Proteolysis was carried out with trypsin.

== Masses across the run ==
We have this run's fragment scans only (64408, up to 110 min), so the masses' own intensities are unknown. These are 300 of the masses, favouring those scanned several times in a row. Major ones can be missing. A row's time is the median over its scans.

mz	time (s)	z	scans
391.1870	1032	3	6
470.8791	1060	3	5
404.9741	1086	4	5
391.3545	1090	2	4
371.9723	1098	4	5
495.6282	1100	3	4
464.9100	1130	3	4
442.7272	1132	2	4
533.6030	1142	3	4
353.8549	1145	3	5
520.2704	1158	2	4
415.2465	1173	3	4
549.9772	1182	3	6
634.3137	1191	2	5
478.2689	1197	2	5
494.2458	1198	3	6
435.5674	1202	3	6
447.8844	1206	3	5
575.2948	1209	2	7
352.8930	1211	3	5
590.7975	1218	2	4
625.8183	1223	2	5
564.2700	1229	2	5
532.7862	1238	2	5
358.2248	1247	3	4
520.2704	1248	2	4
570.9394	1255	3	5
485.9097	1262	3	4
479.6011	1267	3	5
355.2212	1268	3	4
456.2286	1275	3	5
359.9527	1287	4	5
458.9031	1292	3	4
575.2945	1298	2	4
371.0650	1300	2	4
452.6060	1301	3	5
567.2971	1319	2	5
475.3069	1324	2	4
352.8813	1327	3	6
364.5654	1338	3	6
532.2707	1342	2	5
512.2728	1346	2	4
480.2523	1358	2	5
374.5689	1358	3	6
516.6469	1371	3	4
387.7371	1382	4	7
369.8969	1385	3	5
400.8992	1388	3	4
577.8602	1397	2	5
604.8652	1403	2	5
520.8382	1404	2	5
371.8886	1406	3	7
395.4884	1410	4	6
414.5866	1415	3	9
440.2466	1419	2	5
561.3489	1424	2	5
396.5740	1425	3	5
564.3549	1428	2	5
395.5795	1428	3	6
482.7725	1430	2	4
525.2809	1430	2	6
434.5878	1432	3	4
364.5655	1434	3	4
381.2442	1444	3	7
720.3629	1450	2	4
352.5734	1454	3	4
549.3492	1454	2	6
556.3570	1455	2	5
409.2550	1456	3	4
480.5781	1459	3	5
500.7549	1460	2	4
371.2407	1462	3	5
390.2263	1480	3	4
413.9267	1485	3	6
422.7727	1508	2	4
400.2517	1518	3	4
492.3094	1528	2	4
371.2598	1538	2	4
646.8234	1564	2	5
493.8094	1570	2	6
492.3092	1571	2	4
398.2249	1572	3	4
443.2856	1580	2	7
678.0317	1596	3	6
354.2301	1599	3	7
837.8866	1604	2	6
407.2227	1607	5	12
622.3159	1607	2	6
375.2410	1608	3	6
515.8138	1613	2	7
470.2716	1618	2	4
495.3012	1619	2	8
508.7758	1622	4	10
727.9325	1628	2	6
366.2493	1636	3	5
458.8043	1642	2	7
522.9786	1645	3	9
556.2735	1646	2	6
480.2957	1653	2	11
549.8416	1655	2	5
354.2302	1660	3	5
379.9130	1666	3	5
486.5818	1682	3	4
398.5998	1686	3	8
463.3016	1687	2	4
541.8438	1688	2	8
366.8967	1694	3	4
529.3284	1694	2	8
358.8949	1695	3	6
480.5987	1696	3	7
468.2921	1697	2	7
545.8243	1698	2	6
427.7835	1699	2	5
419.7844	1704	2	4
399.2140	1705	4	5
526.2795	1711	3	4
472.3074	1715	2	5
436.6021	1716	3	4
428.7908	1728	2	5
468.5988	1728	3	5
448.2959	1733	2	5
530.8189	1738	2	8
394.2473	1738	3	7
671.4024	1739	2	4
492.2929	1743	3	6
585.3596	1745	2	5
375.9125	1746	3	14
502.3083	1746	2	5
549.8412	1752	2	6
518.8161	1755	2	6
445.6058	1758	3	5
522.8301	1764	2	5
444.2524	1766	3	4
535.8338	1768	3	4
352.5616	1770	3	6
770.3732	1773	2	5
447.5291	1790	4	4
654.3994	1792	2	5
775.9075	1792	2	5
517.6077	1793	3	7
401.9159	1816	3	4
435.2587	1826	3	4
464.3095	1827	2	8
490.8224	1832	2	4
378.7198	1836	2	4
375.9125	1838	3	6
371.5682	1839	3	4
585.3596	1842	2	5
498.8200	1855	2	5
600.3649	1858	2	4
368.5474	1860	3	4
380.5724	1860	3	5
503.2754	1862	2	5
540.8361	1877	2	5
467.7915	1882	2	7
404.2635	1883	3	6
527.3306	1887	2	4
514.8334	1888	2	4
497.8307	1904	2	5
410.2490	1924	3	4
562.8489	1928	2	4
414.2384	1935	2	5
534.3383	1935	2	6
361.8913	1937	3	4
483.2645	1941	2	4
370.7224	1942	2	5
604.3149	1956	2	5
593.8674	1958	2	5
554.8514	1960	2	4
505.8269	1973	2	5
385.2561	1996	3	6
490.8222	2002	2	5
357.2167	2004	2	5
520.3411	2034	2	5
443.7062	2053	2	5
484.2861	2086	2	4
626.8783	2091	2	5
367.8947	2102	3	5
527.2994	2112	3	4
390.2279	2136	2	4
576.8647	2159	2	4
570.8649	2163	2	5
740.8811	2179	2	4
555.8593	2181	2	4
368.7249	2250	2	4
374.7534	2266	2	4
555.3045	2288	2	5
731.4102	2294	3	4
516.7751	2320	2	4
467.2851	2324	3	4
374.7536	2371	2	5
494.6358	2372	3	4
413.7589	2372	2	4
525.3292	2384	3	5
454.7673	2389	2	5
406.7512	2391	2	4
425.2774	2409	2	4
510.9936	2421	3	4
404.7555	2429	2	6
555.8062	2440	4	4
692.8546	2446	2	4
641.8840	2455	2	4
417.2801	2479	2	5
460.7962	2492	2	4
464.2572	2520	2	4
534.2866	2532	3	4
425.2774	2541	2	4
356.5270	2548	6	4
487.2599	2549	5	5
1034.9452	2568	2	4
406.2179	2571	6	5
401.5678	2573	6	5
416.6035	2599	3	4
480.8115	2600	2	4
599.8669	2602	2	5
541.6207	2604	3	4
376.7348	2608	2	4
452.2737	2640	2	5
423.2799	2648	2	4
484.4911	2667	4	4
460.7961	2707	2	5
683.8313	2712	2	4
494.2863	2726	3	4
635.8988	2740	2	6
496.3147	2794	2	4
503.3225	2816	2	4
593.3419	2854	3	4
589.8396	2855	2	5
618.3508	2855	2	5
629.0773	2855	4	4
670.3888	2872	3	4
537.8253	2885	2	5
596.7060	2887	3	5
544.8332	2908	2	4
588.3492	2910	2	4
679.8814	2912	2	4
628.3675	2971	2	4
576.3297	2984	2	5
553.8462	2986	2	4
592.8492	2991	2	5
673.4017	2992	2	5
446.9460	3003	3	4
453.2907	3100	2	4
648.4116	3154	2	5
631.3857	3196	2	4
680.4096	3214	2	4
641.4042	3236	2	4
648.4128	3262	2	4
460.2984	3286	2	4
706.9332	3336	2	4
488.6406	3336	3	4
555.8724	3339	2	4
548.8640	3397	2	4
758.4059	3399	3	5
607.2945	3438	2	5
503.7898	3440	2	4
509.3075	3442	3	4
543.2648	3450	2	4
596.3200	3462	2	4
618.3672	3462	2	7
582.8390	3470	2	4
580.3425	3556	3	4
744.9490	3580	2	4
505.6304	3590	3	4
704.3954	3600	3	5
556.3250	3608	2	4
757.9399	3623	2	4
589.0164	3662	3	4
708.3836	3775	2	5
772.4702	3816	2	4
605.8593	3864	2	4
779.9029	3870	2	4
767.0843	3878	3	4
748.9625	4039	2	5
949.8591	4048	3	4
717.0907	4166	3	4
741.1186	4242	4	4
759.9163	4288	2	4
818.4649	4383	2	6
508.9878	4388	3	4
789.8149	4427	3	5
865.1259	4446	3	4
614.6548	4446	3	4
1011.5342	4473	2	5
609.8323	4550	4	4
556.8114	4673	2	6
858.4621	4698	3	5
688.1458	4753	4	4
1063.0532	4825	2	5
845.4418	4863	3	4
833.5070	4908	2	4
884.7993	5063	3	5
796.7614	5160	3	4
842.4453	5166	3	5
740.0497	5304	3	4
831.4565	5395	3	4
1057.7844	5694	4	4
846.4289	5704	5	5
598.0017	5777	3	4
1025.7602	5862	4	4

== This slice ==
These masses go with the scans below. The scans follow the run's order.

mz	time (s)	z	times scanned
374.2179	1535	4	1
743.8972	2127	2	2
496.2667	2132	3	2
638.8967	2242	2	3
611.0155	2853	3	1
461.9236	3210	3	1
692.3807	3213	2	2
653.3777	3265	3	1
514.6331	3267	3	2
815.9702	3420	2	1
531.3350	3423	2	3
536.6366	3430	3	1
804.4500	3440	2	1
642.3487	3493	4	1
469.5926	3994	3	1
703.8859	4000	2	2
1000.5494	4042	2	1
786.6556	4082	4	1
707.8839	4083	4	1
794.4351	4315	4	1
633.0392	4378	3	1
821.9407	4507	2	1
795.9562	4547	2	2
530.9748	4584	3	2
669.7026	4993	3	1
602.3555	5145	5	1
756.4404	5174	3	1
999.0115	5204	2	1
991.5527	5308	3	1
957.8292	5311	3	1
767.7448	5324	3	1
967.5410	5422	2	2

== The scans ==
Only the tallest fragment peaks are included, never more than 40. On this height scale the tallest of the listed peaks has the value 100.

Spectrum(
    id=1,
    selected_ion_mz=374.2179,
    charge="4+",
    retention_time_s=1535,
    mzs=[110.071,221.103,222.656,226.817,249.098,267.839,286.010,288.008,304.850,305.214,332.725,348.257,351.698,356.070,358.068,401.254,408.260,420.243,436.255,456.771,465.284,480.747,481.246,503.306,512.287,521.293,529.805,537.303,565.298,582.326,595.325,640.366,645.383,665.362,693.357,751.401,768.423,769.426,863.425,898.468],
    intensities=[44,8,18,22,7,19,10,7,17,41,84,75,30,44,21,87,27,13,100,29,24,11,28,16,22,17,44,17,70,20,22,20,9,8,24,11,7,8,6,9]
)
Top candidate: (tmtpro)-MEQHGK(tmtpro)R
Est. probability: 95%
Other candidates: n/a
Explained peaks: 332.725 = y3 2+, 401.254 = y4 2+, 267.839 = y4 3+, 465.284 = y5 2+, 529.805 = y6 2+, 436.255 = b1, 565.298 = b2, 693.357 = b3, 456.771 = y5-NH3 2+, 521.293 = y6-NH3 2+, 408.260 = a1, 537.303 = a2, 665.362 = a3, 110.071 = immonium H, 305.214 = cleaved tag

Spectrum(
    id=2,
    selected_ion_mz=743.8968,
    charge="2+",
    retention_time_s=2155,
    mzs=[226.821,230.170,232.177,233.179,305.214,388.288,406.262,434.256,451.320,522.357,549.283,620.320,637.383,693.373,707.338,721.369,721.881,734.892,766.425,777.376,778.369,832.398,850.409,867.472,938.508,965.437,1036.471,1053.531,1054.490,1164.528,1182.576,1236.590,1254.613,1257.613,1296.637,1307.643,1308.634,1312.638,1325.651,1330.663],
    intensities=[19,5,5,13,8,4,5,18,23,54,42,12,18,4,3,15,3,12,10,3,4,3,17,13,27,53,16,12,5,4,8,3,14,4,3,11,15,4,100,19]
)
Top candidate: (tmtpro)-EDATEDAK(tmtpro)
Est. probability: 99%
Other candidates: n/a
Explained peaks: 451.320 = y1, 522.357 = y2, 637.383 = y3, 766.425 = y4, 867.472 = y5, 938.508 = y6, 1053.531 = y7, 434.256 = b1, 549.283 = b2, 620.320 = b3, 721.369 = b4, 850.409 = b5, 965.437 = b6, 1036.471 = b7, 832.398 = b5-H2O, 406.262 = a1, 693.373 = a4, 734.892 = p-H2O 2+, 305.214 = cleaved tag

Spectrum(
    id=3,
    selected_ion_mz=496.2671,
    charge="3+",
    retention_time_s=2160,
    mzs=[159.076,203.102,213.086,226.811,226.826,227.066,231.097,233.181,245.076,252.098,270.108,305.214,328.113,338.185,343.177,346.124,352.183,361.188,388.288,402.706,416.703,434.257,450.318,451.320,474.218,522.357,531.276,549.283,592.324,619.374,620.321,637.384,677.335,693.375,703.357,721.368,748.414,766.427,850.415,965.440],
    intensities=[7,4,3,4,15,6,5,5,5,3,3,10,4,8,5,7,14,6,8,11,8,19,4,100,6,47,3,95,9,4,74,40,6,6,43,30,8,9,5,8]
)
Same neutral mass as scan 2, at another charge and at about the same time. Recurring here: that scan's b3, b4, b5, b6, y1, y2, y3 and y4.
Top candidate: (tmtpro)-EDATEDAK(tmtpro)
Est. probability: 99%
Other candidates: n/a
Explained peaks: 451.320 = y1, 522.357 = y2, 637.384 = y3, 766.427 = y4, 434.257 = b1, 549.283 = b2, 620.321 = b3, 721.368 = b4, 850.415 = b5, 965.440 = b6, 619.374 = y3-H2O, 748.414 = y4-H2O, 531.276 = b2-H2O, 703.357 = b4-H2O, 592.324 = a3, 693.375 = a4, 203.102 = int TE-CO, 213.086 = int TE-H2O, 227.066 = int ED-H2O, 231.097 = int TE, 245.076 = int ED, 328.113 = int TED-H2O, 346.124 = int TED, 305.214 = cleaved tag

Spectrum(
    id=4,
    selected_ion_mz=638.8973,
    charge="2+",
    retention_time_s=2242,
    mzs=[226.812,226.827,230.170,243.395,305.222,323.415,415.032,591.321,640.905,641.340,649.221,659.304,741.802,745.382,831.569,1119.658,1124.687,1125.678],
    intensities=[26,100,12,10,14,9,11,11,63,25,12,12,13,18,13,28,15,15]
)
Top candidate: no reliable match

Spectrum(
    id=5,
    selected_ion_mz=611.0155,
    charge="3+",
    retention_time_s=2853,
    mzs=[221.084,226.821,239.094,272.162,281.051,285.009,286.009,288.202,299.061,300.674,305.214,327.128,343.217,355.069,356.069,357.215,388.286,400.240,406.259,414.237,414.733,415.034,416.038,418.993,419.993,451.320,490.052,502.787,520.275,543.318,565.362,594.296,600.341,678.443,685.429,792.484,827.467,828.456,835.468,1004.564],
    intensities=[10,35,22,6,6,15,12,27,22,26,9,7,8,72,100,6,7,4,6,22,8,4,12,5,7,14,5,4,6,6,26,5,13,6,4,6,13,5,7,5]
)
Top candidate: (tmtpro)-THGLNPN(deam)NLNK(tmtpro)
Est. probability: 95%
Other candidates: n/a
Explained peaks: 451.320 = y1, 565.362 = y2, 678.443 = y3, 792.484 = y4, 1004.564 = y6, 502.787 = y6 2+, 406.259 = b1, 543.318 = b2, 272.162 = b2 2+, 600.341 = b3, 300.674 = b3 2+, 357.215 = b4 2+, 827.467 = b5, 414.237 = b5 2+, 520.275 = b7 2+, 327.128 = int NPN(deam), 305.214 = cleaved tag

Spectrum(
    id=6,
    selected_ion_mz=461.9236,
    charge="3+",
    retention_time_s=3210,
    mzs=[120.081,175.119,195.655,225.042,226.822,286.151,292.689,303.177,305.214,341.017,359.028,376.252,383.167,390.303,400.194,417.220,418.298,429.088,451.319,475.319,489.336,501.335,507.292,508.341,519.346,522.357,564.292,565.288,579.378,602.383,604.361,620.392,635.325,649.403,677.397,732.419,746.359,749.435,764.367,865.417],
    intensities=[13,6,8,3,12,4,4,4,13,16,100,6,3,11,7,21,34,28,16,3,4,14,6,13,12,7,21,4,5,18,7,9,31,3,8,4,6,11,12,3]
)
Top candidate: (tmtpro)-ITTEAFNQR
Est. probability: 99%
Other candidates: n/a
Explained peaks: 175.119 = y1, 303.177 = y2, 417.220 = y3, 564.292 = y4, 635.325 = y5, 764.367 = y6, 865.417 = y7, 418.298 = b1, 519.346 = b2, 620.392 = b3, 749.435 = b4, 286.151 = y2-NH3, 400.194 = y3-NH3, 746.359 = y6-H2O, 501.335 = b2-H2O, 602.383 = b3-H2O, 390.303 = a1, 120.081 = immonium F, 305.214 = cleaved tag

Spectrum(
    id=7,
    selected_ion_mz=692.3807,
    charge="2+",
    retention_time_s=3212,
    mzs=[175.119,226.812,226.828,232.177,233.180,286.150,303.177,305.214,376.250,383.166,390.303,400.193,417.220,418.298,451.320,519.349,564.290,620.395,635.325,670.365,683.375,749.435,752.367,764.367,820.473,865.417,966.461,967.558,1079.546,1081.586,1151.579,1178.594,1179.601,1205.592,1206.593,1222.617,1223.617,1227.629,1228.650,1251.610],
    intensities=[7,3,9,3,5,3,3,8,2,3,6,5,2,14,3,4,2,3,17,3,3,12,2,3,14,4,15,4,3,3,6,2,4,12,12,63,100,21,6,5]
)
Same neutral mass as scan 6, in a different charge state and at about the same time. Recurring here: scan 6's b4, y1, y2, y3, y4, y5, y6 and y7.
Top candidate: (tmtpro)-ITTEAFNQR
Est. probability: 99%
Other candidates: n/a
Explained peaks: 175.119 = y1, 303.177 = y2, 417.220 = y3, 564.290 = y4, 635.325 = y5, 764.367 = y6, 865.417 = y7, 966.461 = y8, 418.298 = b1, 519.349 = b2, 620.395 = b3, 749.435 = b4, 820.473 = b5, 1081.586 = b7, 286.150 = y2-NH3, 400.193 = y3-NH3, 390.303 = a1, 683.375 = p-H2O 2+, 305.214 = cleaved tag

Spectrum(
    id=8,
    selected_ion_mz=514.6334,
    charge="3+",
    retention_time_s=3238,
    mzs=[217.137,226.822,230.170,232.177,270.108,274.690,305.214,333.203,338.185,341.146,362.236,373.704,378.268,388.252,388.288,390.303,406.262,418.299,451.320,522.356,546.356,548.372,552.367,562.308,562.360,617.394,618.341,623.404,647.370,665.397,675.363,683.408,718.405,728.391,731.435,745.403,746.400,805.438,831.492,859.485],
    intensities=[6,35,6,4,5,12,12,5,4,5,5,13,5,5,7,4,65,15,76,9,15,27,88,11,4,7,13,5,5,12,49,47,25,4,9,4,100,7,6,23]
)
Top candidate: (tmtpro)-TPN(deam)GAIMTK(tmtpro)
Est. probability: 95%
Other candidates: n/a
Explained peaks: 451.320 = y1, 552.367 = y2, 683.408 = y3, 406.262 = b1, 618.341 = b3, 675.363 = b4, 746.400 = b5, 859.485 = b6, 665.397 = y3-H2O, 333.203 = y3-H2O 2+, 728.391 = b5-H2O, 378.268 = a1, 647.370 = a4, 718.405 = a5, 831.492 = a6, 270.108 = int PN(deam)G, 341.146 = int PN(deam)GA, 305.214 = cleaved tag

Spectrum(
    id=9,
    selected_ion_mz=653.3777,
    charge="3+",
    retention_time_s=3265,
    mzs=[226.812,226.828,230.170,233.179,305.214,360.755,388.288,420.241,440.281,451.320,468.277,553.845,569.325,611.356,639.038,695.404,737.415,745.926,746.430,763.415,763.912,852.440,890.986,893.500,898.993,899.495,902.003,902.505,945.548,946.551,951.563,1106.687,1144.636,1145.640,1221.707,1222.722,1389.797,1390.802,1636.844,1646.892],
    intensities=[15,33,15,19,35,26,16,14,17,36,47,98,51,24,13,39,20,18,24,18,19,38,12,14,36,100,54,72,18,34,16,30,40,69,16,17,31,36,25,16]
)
Top candidate: (tmtpro)-YTPAN(deam)GTVELRK(tmtpro)
Est. probability: 99%
Other candidates: n/a
Explained peaks: 451.320 = y1, 360.755 = y3 2+, 1106.687 = y7, 553.845 = y7 2+, 1221.707 = y8, 611.356 = y8 2+, 1389.797 = y10, 695.404 = y10 2+, 745.926 = y11 2+, 468.277 = b1, 569.325 = b2, 737.415 = b4, 852.440 = b5, 440.281 = a1, 305.214 = cleaved tag, 746.430 = y11 2+ M+1, 1390.802 = y10 M+1

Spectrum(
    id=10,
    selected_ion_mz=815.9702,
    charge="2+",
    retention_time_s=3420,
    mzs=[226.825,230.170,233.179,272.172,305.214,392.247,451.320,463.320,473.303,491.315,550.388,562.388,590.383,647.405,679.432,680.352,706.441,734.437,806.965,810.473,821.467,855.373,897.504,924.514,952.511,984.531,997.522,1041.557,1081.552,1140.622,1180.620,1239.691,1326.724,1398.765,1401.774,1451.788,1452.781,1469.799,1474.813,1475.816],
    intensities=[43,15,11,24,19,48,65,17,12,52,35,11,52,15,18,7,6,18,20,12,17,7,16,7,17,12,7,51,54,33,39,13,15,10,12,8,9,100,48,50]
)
Top candidate: (tmtpro)-SVVGSSMEVK(tmtpro)
Est. probability: 99%
Other candidates: n/a
Explained peaks: 451.320 = y1, 550.388 = y2, 679.432 = y3, 810.473 = y4, 897.504 = y5, 984.531 = y6, 1041.557 = y7, 1140.622 = y8, 1239.691 = y9, 392.247 = b1, 491.315 = b2, 590.383 = b3, 647.405 = b4, 734.437 = b5, 821.467 = b6, 952.511 = b7, 1081.552 = b8, 1180.620 = b9, 473.303 = b2-H2O, 463.320 = a2, 562.388 = a3, 706.441 = a5, 924.514 = a7, 806.965 = p-H2O 2+, 305.214 = cleaved tag

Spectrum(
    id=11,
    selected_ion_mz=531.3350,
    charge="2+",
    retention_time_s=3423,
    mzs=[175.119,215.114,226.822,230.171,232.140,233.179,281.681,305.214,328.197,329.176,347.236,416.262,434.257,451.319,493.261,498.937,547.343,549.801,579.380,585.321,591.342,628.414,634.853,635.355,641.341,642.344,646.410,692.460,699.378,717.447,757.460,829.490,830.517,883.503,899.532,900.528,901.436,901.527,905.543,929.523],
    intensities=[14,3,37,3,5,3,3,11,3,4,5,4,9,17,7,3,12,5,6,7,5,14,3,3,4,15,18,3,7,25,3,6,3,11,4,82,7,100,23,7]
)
Top candidate: (tmtpro)-ELVAIGR
Est. probability: 99%
Other candidates: n/a
Explained peaks: 175.119 = y1, 232.140 = y2, 416.262 = y4, 628.414 = y6, 434.257 = b1, 547.343 = b2, 646.410 = b3, 717.447 = b4, 215.114 = y2-NH3, 328.197 = y3-NH3, 305.214 = cleaved tag

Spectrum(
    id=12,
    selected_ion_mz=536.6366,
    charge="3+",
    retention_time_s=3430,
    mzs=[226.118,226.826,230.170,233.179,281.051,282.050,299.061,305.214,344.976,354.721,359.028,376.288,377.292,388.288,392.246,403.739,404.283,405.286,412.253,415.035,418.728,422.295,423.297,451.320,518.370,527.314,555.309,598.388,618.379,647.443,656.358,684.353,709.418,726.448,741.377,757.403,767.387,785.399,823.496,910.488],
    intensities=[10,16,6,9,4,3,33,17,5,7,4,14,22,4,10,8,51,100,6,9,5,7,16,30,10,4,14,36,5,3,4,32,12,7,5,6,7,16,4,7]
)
Top candidate: (tmtpro)-SYETPQFK(tmtpro)
Est. probability: 99%
Other candidates: n/a
Explained peaks: 451.320 = y1, 598.388 = y2, 726.448 = y3, 823.496 = y4, 412.253 = y4 2+, 392.246 = b1, 555.309 = b2, 684.353 = b3, 785.399 = b4, 709.418 = y3-NH3, 403.739 = y4-NH3 2+, 767.387 = b4-H2O, 527.314 = a2, 656.358 = a3, 757.403 = a4, 305.214 = cleaved tag

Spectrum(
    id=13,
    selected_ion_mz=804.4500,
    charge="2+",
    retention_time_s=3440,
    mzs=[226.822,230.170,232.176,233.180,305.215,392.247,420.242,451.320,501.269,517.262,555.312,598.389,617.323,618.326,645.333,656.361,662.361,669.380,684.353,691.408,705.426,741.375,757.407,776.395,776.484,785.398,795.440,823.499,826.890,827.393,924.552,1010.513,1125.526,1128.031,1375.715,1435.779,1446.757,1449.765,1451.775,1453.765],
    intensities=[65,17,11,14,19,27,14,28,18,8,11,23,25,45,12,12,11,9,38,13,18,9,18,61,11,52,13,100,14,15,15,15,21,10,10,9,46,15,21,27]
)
The same neutral mass as scan 12, at another charge and at about the same time. Shared peaks include scan 12's b1, b2, b3, b4, y1, y2 and y4.
Top candidate: (tmtpro)-SYETPQFK(tmtpro)
Est. probability: 99%
Other candidates: n/a
Explained peaks: 451.320 = y1, 598.389 = y2, 823.499 = y4, 924.552 = y5, 392.247 = b1, 555.312 = b2, 684.353 = b3, 785.398 = b4, 1010.513 = b6, 656.361 = a3, 757.407 = a4, 795.440 = p-H2O 2+, 305.215 = cleaved tag

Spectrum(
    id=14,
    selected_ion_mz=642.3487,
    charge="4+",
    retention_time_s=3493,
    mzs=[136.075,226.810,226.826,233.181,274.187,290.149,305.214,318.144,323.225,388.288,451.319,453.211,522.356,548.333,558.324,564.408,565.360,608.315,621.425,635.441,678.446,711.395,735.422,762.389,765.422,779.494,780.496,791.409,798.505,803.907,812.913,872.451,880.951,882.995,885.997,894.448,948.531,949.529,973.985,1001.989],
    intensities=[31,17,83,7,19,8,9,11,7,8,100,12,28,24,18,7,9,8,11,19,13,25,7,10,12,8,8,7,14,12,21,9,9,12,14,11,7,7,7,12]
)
Top candidate: (tmtpro)-TAAYIGNGDRAETYTGGLK(tmtpro)
Est. probability: 99%
Other candidates: n/a
Explained peaks: 451.319 = y1, 564.408 = y2, 621.425 = y3, 678.446 = y4, 779.494 = y5, 548.333 = b3, 711.395 = b4, 762.389 = b12 2+, 812.913 = b13 2+, 894.448 = b14 2+, 1001.989 = b17 2+, 803.907 = b13-H2O 2+, 136.075 = immonium Y, 305.214 = cleaved tag

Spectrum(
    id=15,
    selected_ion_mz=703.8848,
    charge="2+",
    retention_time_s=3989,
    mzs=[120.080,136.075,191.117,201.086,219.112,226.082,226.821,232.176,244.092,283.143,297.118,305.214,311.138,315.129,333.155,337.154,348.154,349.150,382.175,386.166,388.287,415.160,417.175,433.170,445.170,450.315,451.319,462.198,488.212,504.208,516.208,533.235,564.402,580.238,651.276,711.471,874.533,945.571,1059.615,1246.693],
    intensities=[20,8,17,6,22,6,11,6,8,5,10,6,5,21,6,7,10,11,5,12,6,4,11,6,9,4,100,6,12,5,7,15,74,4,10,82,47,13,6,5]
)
Top candidate: FAENAYFIK(tmtpro)
Est. probability: 99%
Other candidates: n/a
Explained peaks: 451.319 = y1, 564.402 = y2, 711.471 = y3, 874.533 = y4, 945.571 = y5, 1059.615 = y6, 219.112 = b2, 348.154 = b3, 462.198 = b4, 533.235 = b5, 445.170 = b4-NH3, 516.208 = b5-NH3, 191.117 = a2, 201.086 = int AE, 226.082 = int EN-H2O, 244.092 = int EN, 283.143 = int YF-CO, 297.118 = int AEN-H2O, 311.138 = int YF, 315.129 = int AEN, 349.150 = int NAY, 382.175 = int AYF, 386.166 = int AENA, 120.080 = immonium F, 136.075 = immonium Y, 305.214 = cleaved tag

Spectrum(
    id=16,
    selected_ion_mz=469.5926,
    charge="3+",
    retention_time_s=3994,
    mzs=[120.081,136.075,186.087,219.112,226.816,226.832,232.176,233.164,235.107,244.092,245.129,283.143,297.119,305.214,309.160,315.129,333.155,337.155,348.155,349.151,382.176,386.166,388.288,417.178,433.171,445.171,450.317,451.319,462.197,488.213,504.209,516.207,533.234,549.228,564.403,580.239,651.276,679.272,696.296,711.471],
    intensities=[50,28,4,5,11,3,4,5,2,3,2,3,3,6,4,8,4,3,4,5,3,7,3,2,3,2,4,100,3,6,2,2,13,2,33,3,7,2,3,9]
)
The same neutral mass as scan 15, in a different charge state and at about the same time. Shared peaks include scan 15's b2, b3, b4, b5, y1, y2 and y3.
Top candidate: FAENAYFIK(tmtpro)
Est. probability: 99%
Other candidates: n/a
Explained peaks: 451.319 = y1, 564.403 = y2, 711.471 = y3, 219.112 = b2, 348.155 = b3, 462.197 = b4, 533.234 = b5, 696.296 = b6, 445.171 = b4-NH3, 516.207 = b5-NH3, 679.272 = b6-NH3, 186.087 = int NA, 235.107 = int AY, 244.092 = int EN, 297.119 = int AEN-H2O, 315.129 = int AEN, 349.151 = int NAY, 382.176 = int AYF, 386.166 = int AENA, 120.081 = immonium F, 136.075 = immonium Y, 305.214 = cleaved tag

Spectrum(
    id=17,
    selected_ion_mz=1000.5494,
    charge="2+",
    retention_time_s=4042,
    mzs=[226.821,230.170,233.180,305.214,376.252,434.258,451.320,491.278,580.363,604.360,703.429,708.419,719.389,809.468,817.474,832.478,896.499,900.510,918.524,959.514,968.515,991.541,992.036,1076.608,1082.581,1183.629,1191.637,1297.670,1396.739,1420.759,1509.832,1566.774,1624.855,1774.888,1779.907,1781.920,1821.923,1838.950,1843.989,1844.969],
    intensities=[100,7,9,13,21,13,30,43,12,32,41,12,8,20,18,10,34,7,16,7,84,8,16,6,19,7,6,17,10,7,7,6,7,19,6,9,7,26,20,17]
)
Top candidate: (tmtpro)-ADLVNTWSTQEK(tmtpro)
Est. probability: 99%
Other candidates: n/a
Explained peaks: 451.320 = y1, 580.363 = y2, 708.419 = y3, 809.468 = y4, 896.499 = y5, 1082.581 = y6, 1183.629 = y7, 1297.670 = y8, 1396.739 = y9, 1509.832 = y10, 1624.855 = y11, 376.252 = b1, 491.278 = b2, 604.360 = b3, 703.429 = b4, 817.474 = b5, 918.524 = b6, 1191.637 = b8, 900.510 = b6-H2O, 991.541 = p-H2O 2+, 992.036 = p-NH3 2+, 305.214 = cleaved tag

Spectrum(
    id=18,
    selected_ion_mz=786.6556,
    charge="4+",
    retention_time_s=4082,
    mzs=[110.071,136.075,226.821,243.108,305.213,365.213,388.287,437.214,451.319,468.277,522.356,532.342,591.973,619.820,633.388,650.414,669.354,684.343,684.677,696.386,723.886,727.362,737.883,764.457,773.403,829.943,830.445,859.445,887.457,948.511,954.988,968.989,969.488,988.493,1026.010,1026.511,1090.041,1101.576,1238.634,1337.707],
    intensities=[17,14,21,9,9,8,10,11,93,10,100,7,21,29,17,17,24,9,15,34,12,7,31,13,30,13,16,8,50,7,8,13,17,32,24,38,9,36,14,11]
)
Top candidate: (tmtpro)-YIDYELHVHALDYNQSNNQAK(tmtpro)
Est. probability: 99%
Other candidates: n/a
Explained peaks: 451.319 = y1, 522.356 = y2, 650.414 = y3, 764.457 = y4, 468.277 = b1, 696.386 = b3, 859.445 = b4, 988.493 = b5, 1101.576 = b6, 1238.634 = b7, 619.820 = b7 2+, 1337.707 = b8, 669.354 = b8 2+, 737.883 = b9 2+, 773.403 = b10 2+, 829.943 = b11 2+, 887.457 = b12 2+, 591.973 = b12 3+, 968.989 = b13 2+, 1026.010 = b14 2+, 684.343 = b14 3+, 1090.041 = b15 2+, 633.388 = y3-NH3, 948.511 = y6-NH3, 243.108 = int NQ, 437.214 = int HALD, 110.071 = immonium H, 136.075 = immonium Y, 305.213 = cleaved tag, 684.677 = b14 3+ M+1, 830.445 = b11 2+ M+1, 969.488 = b13 2+ M+1, 1026.511 = b14 2+ M+1

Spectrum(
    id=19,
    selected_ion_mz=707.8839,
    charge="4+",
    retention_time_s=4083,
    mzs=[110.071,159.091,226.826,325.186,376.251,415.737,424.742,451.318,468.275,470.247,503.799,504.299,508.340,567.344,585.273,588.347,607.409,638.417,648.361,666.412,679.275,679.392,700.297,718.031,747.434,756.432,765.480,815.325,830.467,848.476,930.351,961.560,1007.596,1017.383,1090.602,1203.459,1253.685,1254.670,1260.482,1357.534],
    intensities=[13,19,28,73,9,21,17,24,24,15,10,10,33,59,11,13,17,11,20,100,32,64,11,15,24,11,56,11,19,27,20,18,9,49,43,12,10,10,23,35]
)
Top candidate: (tmtpro)-DRPIVIMLDPGHGGEDSGAVGK(tmtpro)
Est. probability: 60%
Other candidates: n/a
Explained peaks: 451.318 = y1, 508.340 = y2, 607.409 = y3, 679.392 = b9 2+, 756.432 = b11 2+, 747.434 = b11-H2O 2+, 110.071 = immonium H
Likely co-fragmented peptide: (tmtpro)-YVVVPGWSDDDDSAHR [z=3] - 470.247 = y4, 567.344 = b2, 585.273 = y5, 666.412 = b3, 700.297 = y6, 765.480 = b4, 815.325 = y7, 930.351 = y8, 1017.383 = y9, 1203.459 = y10, 1260.482 = y11, 1357.534 = y12

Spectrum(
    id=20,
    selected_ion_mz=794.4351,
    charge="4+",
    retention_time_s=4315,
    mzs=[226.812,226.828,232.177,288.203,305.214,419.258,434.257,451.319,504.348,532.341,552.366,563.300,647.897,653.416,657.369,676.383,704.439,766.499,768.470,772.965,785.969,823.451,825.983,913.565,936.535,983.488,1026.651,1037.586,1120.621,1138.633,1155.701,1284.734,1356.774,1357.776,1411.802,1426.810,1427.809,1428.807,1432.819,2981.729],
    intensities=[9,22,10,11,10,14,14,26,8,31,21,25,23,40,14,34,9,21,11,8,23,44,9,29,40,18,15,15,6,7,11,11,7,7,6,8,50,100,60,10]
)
Top candidate: (tmtpro)-IK(tmtpro)SLDELQDGSQVAVPNDPTNLGR
Est. probability: 90%
Other candidates: n/a
Explained peaks: 657.369 = y6, 983.488 = y9, 647.897 = b6 2+, 704.439 = b7 2+, 768.470 = b8 2+, 825.983 = b9 2+, 305.214 = cleaved tag
Likely co-fragmented peptide: (tmtpro)-EELFITTK(tmtpro) [z=2] - 451.319 = y1, 552.366 = y2, 563.300 = b2, 653.416 = y3, 676.383 = b3, 766.499 = y4, 823.451 = b4, 913.565 = y5, 936.535 = b5, 1026.651 = y6, 1037.586 = b6, 1138.633 = b7, 1155.701 = y7

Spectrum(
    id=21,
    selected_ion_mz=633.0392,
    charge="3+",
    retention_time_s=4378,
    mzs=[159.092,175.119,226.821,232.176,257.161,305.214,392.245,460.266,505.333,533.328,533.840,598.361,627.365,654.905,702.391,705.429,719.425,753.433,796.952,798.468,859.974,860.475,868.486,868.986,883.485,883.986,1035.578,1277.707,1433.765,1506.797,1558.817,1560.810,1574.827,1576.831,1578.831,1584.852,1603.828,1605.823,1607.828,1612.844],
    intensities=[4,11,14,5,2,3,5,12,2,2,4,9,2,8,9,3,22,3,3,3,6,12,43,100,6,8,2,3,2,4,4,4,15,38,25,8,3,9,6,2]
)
Top candidate: (tmtpro)-SIEK(tmtpro)ELEWVR
Est. probability: 99%
Other candidates: n/a
Explained peaks: 175.119 = y1, 460.266 = y3, 702.391 = y5, 753.433 = y9 2+, 392.245 = b1, 505.333 = b2, 533.840 = b4 2+, 598.361 = b5 2+, 654.905 = b6 2+, 719.425 = b7 2+, 257.161 = y2-NH3, 627.365 = p-NH3 3+, 159.092 = immonium W, 305.214 = cleaved tag

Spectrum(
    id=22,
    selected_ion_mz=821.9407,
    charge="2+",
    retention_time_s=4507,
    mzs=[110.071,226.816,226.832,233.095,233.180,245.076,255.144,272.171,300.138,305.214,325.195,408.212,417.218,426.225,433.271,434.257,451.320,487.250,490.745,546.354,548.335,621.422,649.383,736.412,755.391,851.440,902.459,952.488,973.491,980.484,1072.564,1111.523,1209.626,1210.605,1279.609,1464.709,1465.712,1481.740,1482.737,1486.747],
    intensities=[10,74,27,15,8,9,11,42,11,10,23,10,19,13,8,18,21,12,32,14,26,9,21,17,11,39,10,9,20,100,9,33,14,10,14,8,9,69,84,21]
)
Top candidate: (tmtpro)-ESYAFAVLGEPR
Est. probability: 90%
Other candidates: n/a
Explained peaks: 272.171 = y2, 1209.626 = y11, 434.257 = b1, 755.391 = b4, 902.459 = b5, 973.491 = b6, 1072.564 = b7, 255.144 = y2-NH3, 305.214 = cleaved tag

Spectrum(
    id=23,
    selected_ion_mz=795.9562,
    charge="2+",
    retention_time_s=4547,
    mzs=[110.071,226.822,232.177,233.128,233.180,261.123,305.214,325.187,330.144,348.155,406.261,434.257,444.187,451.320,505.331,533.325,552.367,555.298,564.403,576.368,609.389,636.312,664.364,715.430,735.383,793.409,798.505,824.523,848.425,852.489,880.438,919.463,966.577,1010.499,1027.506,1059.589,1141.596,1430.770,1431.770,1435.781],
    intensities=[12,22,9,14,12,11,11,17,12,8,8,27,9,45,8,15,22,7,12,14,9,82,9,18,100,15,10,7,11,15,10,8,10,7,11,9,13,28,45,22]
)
Top candidate: (tmtpro)-EVMESFIK(tmtpro)
Est. probability: 99%
Other candidates: n/a
Explained peaks: 451.320 = y1, 564.403 = y2, 798.505 = y4, 434.257 = b1, 533.325 = b2, 664.364 = b3, 793.409 = b4, 880.438 = b5, 1027.506 = b6, 406.261 = a1, 505.331 = a2, 305.214 = cleaved tag
Likely co-fragmented peptide: (tmtpro)-DTDVPYSNIVALNEHAAVLHYTK(tmtpro) [z=4] - 552.367 = y2, 636.312 = b3, 715.430 = y3, 735.383 = b4, 852.489 = y4

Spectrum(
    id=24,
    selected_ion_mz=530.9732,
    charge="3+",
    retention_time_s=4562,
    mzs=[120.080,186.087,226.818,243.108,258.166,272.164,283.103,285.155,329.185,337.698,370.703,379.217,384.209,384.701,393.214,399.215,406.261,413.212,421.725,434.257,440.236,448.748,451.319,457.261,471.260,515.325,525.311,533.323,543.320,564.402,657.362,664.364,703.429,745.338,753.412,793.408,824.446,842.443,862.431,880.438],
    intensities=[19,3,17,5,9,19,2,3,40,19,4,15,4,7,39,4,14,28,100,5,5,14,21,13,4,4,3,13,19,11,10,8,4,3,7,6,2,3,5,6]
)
Same neutral mass as scan 23, at another charge and at about the same time. Shared peaks include that scan's b1, b2, b3, b4, b5, y1 and y2.
Top candidate: (tmtpro)-EVMESFIK(tmtpro)
Est. probability: 99%
Other candidates: n/a
Explained peaks: 451.319 = y1, 564.402 = y2, 434.257 = b1, 533.323 = b2, 664.364 = b3, 793.408 = b4, 880.438 = b5, 862.431 = b5-H2O, 406.261 = a1, 120.080 = immonium F

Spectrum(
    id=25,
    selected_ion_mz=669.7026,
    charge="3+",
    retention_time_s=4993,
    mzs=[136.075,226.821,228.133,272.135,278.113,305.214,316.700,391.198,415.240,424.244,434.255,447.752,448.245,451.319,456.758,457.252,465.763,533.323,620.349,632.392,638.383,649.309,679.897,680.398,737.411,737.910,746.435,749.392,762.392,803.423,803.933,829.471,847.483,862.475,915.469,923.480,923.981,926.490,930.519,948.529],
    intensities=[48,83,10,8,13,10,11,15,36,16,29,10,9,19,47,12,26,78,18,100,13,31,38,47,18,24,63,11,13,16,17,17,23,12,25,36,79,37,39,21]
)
Top candidate: (tmtpro)-NDDLLNRLEFAINR
Est. probability: 90%
Other candidates: n/a
Explained peaks: 620.349 = y5, 749.392 = y6, 862.475 = y7, 679.897 = y11 2+, 737.411 = y12 2+, 649.309 = b3, 762.392 = b4, 803.423 = b11 2+, 272.135 = y2-NH3, 305.214 = cleaved tag, 680.398 = y11 2+ M+1, 737.910 = y12 2+ M+1

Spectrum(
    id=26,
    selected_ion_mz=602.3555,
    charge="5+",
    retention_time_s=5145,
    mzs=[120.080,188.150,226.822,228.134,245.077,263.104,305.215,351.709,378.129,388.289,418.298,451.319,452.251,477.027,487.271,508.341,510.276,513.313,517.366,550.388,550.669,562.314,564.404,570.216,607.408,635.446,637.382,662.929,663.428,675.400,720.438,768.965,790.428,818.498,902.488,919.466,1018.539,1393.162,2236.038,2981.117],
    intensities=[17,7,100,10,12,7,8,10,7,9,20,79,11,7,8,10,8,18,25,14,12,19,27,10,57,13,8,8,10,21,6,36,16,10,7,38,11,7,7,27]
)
Top candidate: (tmtpro)-EAGIDEVIAGVLPDGK(tmtpro)AEAIK(tmtpro)
Est. probability: 99%
Other candidates: n/a
Explained peaks: 451.319 = y1, 564.404 = y2, 635.446 = y3, 662.929 = y7 2+, 720.438 = y8 2+, 768.965 = y9 2+, 550.669 = y10 3+, 562.314 = b3, 675.400 = b4, 790.428 = b5, 919.466 = b6, 1018.539 = b7, 818.498 = y5-NH3, 228.134 = int AGV, 245.077 = int DE, 902.488 = int PDGK(tmtpro)AE, 305.215 = cleaved tag, 663.428 = y7 2+ M+1

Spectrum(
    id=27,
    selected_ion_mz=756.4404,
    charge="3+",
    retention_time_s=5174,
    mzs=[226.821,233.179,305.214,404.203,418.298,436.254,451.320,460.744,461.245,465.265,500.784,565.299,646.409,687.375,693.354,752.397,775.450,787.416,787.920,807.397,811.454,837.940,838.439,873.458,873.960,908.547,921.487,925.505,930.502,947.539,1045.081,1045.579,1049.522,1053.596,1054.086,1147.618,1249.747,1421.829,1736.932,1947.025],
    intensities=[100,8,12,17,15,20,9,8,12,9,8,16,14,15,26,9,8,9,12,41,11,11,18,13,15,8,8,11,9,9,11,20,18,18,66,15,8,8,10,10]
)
Top candidate: (tmtpro)-LIDQ(deam)ATAEIVETAK(tmtpro)R
Est. probability: 99%
Other candidates: n/a
Explained peaks: 908.547 = y5, 1249.747 = y8, 1421.829 = y10, 811.454 = y12 2+, 1736.932 = y13, 925.505 = y14 2+, 418.298 = b1, 646.409 = b3, 775.450 = b4, 947.539 = b6, 1147.618 = b8, 930.502 = b6-NH3, 305.214 = cleaved tag

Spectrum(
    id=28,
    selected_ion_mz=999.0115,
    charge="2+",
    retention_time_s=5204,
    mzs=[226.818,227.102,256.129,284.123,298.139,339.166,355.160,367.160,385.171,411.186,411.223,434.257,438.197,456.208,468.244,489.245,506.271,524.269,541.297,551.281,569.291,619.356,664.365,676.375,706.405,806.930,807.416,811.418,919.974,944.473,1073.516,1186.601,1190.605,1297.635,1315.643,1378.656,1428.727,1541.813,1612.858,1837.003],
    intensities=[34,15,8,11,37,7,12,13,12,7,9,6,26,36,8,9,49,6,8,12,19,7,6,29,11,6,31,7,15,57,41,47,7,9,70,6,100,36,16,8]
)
Top candidate: TGPEAILELEHMGLPFSR
Est. probability: 99%
Other candidates: n/a
Explained peaks: 506.271 = y4, 619.356 = y5, 676.375 = y6, 807.416 = y7, 944.473 = y8, 1073.516 = y9, 1186.601 = y10, 1315.643 = y11, 1428.727 = y12, 1541.813 = y13, 1612.858 = y14, 806.930 = y14 2+, 919.974 = y16 2+, 256.129 = b3, 385.171 = b4, 456.208 = b5, 569.291 = b6, 811.418 = b8, 1190.605 = b11, 1378.656 = b13, 489.245 = y4-NH3, 1297.635 = y11-H2O, 367.160 = b4-H2O, 438.197 = b5-H2O, 551.281 = b6-H2O, 664.365 = b7-H2O, 541.297 = a6, 227.102 = int PE, 284.123 = int GPE, 298.139 = int PEA, 355.160 = int GPEA, 411.223 = int PEAI

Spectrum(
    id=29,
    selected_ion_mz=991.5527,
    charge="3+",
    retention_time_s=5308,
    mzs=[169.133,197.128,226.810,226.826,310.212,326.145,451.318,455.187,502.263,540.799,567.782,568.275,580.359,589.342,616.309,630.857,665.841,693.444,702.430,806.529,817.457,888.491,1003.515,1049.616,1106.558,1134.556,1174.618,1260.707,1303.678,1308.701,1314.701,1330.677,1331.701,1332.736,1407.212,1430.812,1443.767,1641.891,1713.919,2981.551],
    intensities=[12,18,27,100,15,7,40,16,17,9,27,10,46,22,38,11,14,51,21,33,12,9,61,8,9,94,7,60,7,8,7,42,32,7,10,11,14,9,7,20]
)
Top candidate: HGPLALIDADMPVIVVAPNNELLEK(tmtpro)
Est. probability: 99%
Other candidates: n/a
Explained peaks: 451.318 = y1, 580.359 = y2, 693.444 = y3, 806.529 = y4, 1049.616 = y6, 1260.707 = y8, 630.857 = y8 2+, 1430.812 = y10, 589.342 = b6, 702.430 = b7, 817.457 = b8, 888.491 = b9, 1003.515 = b10, 502.263 = b10 2+, 1134.556 = b11, 567.782 = b11 2+, 616.309 = b12 2+, 1330.677 = b13, 665.841 = b13 2+, 1443.767 = b14, 1641.891 = b16, 1332.736 = y22-NH3 2+, 1106.558 = a11, 169.133 = int PV-CO, 197.128 = int PV, 310.212 = int PVI, 326.145 = int PNN, 455.187 = int PNNE

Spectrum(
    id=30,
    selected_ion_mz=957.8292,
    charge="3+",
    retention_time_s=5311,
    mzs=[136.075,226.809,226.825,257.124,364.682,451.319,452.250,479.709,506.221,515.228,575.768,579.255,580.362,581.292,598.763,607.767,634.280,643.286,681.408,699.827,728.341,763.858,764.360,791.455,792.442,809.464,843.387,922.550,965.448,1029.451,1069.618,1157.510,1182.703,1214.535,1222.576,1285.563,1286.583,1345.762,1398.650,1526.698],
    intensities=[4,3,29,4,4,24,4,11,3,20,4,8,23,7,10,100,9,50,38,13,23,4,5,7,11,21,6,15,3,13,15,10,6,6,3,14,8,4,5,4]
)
Top candidate: (tmtpro)-M(ox)EFDDAQGALGAYLFLQTEK(tmtpro)
Est. probability: 99%
Other candidates: n/a
Explained peaks: 451.319 = y1, 580.362 = y2, 681.408 = y3, 809.464 = y4, 922.550 = y5, 1069.618 = y6, 1182.703 = y7, 1345.762 = y8, 452.250 = b1, 581.292 = b2, 843.387 = b4, 1029.451 = b6, 1157.510 = b7, 1214.535 = b8, 1285.563 = b9, 1398.650 = b10, 1526.698 = b12, 791.455 = y4-H2O, 792.442 = y4-NH3, 965.448 = b6-CH4SO, 257.124 = int AQG, 136.075 = immonium Y

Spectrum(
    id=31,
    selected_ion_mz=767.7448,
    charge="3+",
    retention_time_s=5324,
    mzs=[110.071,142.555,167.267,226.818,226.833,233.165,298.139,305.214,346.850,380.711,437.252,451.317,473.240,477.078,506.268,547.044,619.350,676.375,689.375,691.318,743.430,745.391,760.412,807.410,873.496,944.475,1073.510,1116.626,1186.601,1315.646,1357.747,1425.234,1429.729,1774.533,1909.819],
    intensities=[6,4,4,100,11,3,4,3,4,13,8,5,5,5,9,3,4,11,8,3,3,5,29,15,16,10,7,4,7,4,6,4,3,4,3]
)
Compared with scan 28, the neutral mass is about 304.20 Da heavier. Recurring here: scan 28's y4, y5, y6, y7, y8, y9, y10 and y11. Shifted by that mass: that scan's b4 to 689.375, b5 to 760.412, b6 to 873.496.
Top candidate: (tmtpro)-TGPEAILELEHMGLPFSR
Est. probability: 99%
Other candidates: n/a
Explained peaks: 506.268 = y4, 619.350 = y5, 676.375 = y6, 807.410 = y7, 944.475 = y8, 1073.510 = y9, 1186.601 = y10, 1315.646 = y11, 689.375 = b4, 760.412 = b5, 873.496 = b6, 1357.747 = b10, 298.139 = int PEA, 110.071 = immonium H, 305.214 = cleaved tag

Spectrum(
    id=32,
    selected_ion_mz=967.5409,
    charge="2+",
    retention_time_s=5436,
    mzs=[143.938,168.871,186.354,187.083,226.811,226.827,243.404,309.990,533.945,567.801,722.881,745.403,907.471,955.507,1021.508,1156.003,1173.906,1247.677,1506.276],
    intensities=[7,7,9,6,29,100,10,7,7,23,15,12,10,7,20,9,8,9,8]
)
Top candidate: no confident match

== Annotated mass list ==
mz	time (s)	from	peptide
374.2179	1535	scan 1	(tmtpro)-MEQHGK(tmtpro)R
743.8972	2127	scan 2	(tmtpro)-EDATEDAK(tmtpro)
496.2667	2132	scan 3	(tmtpro)-EDATEDAK(tmtpro)
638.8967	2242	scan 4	no label
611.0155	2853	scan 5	(tmtpro)-THGLNPN(deam)NLNK(tmtpro)
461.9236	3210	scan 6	(tmtpro)-ITTEAFNQR
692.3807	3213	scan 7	(tmtpro)-ITTEAFNQR
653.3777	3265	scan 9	(tmtpro)-YTPAN(deam)GTVELRK(tmtpro)
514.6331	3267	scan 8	(tmtpro)-TPN(deam)GAIMTK(tmtpro)
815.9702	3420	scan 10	(tmtpro)-SVVGSSMEVK(tmtpro)
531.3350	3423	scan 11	(tmtpro)-ELVAIGR
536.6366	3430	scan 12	(tmtpro)-SYETPQFK(tmtpro)
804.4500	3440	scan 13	(tmtpro)-SYETPQFK(tmtpro)
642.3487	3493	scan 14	(tmtpro)-TAAYIGNGDRAETYTGGLK(tmtpro)
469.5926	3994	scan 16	FAENAYFIK(tmtpro)
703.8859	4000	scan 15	FAENAYFIK(tmtpro)
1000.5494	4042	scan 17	(tmtpro)-ADLVNTWSTQEK(tmtpro)
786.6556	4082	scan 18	(tmtpro)-YIDYELHVHALDYNQSNNQAK(tmtpro)
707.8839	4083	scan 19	(tmtpro)-DRPIVIMLDPGHGGEDSGAVGK(tmtpro) (uncertain)
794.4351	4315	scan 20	(tmtpro)-IK(tmtpro)SLDELQDGSQVAVPNDPTNLGR
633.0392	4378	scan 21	(tmtpro)-SIEK(tmtpro)ELEWVR
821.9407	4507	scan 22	(tmtpro)-ESYAFAVLGEPR
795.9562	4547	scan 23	(tmtpro)-EVMESFIK(tmtpro)
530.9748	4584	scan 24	(tmtpro)-EVMESFIK(tmtpro)
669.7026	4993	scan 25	(tmtpro)-NDDLLNRLEFAINR
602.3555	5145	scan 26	(tmtpro)-EAGIDEVIAGVLPDGK(tmtpro)AEAIK(tmtpro)
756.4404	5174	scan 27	(tmtpro)-LIDQ(deam)ATAEIVETAK(tmtpro)R
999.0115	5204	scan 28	TGPEAILELEHMGLPFSR
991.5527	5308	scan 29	HGPLALIDADMPVIVVAPNNELLEK(tmtpro)
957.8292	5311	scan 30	(tmtpro)-M(ox)EFDDAQGALGAYLFLQTEK(tmtpro)
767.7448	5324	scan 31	(tmtpro)-TGPEAILELEHMGLPFSR
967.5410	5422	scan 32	no label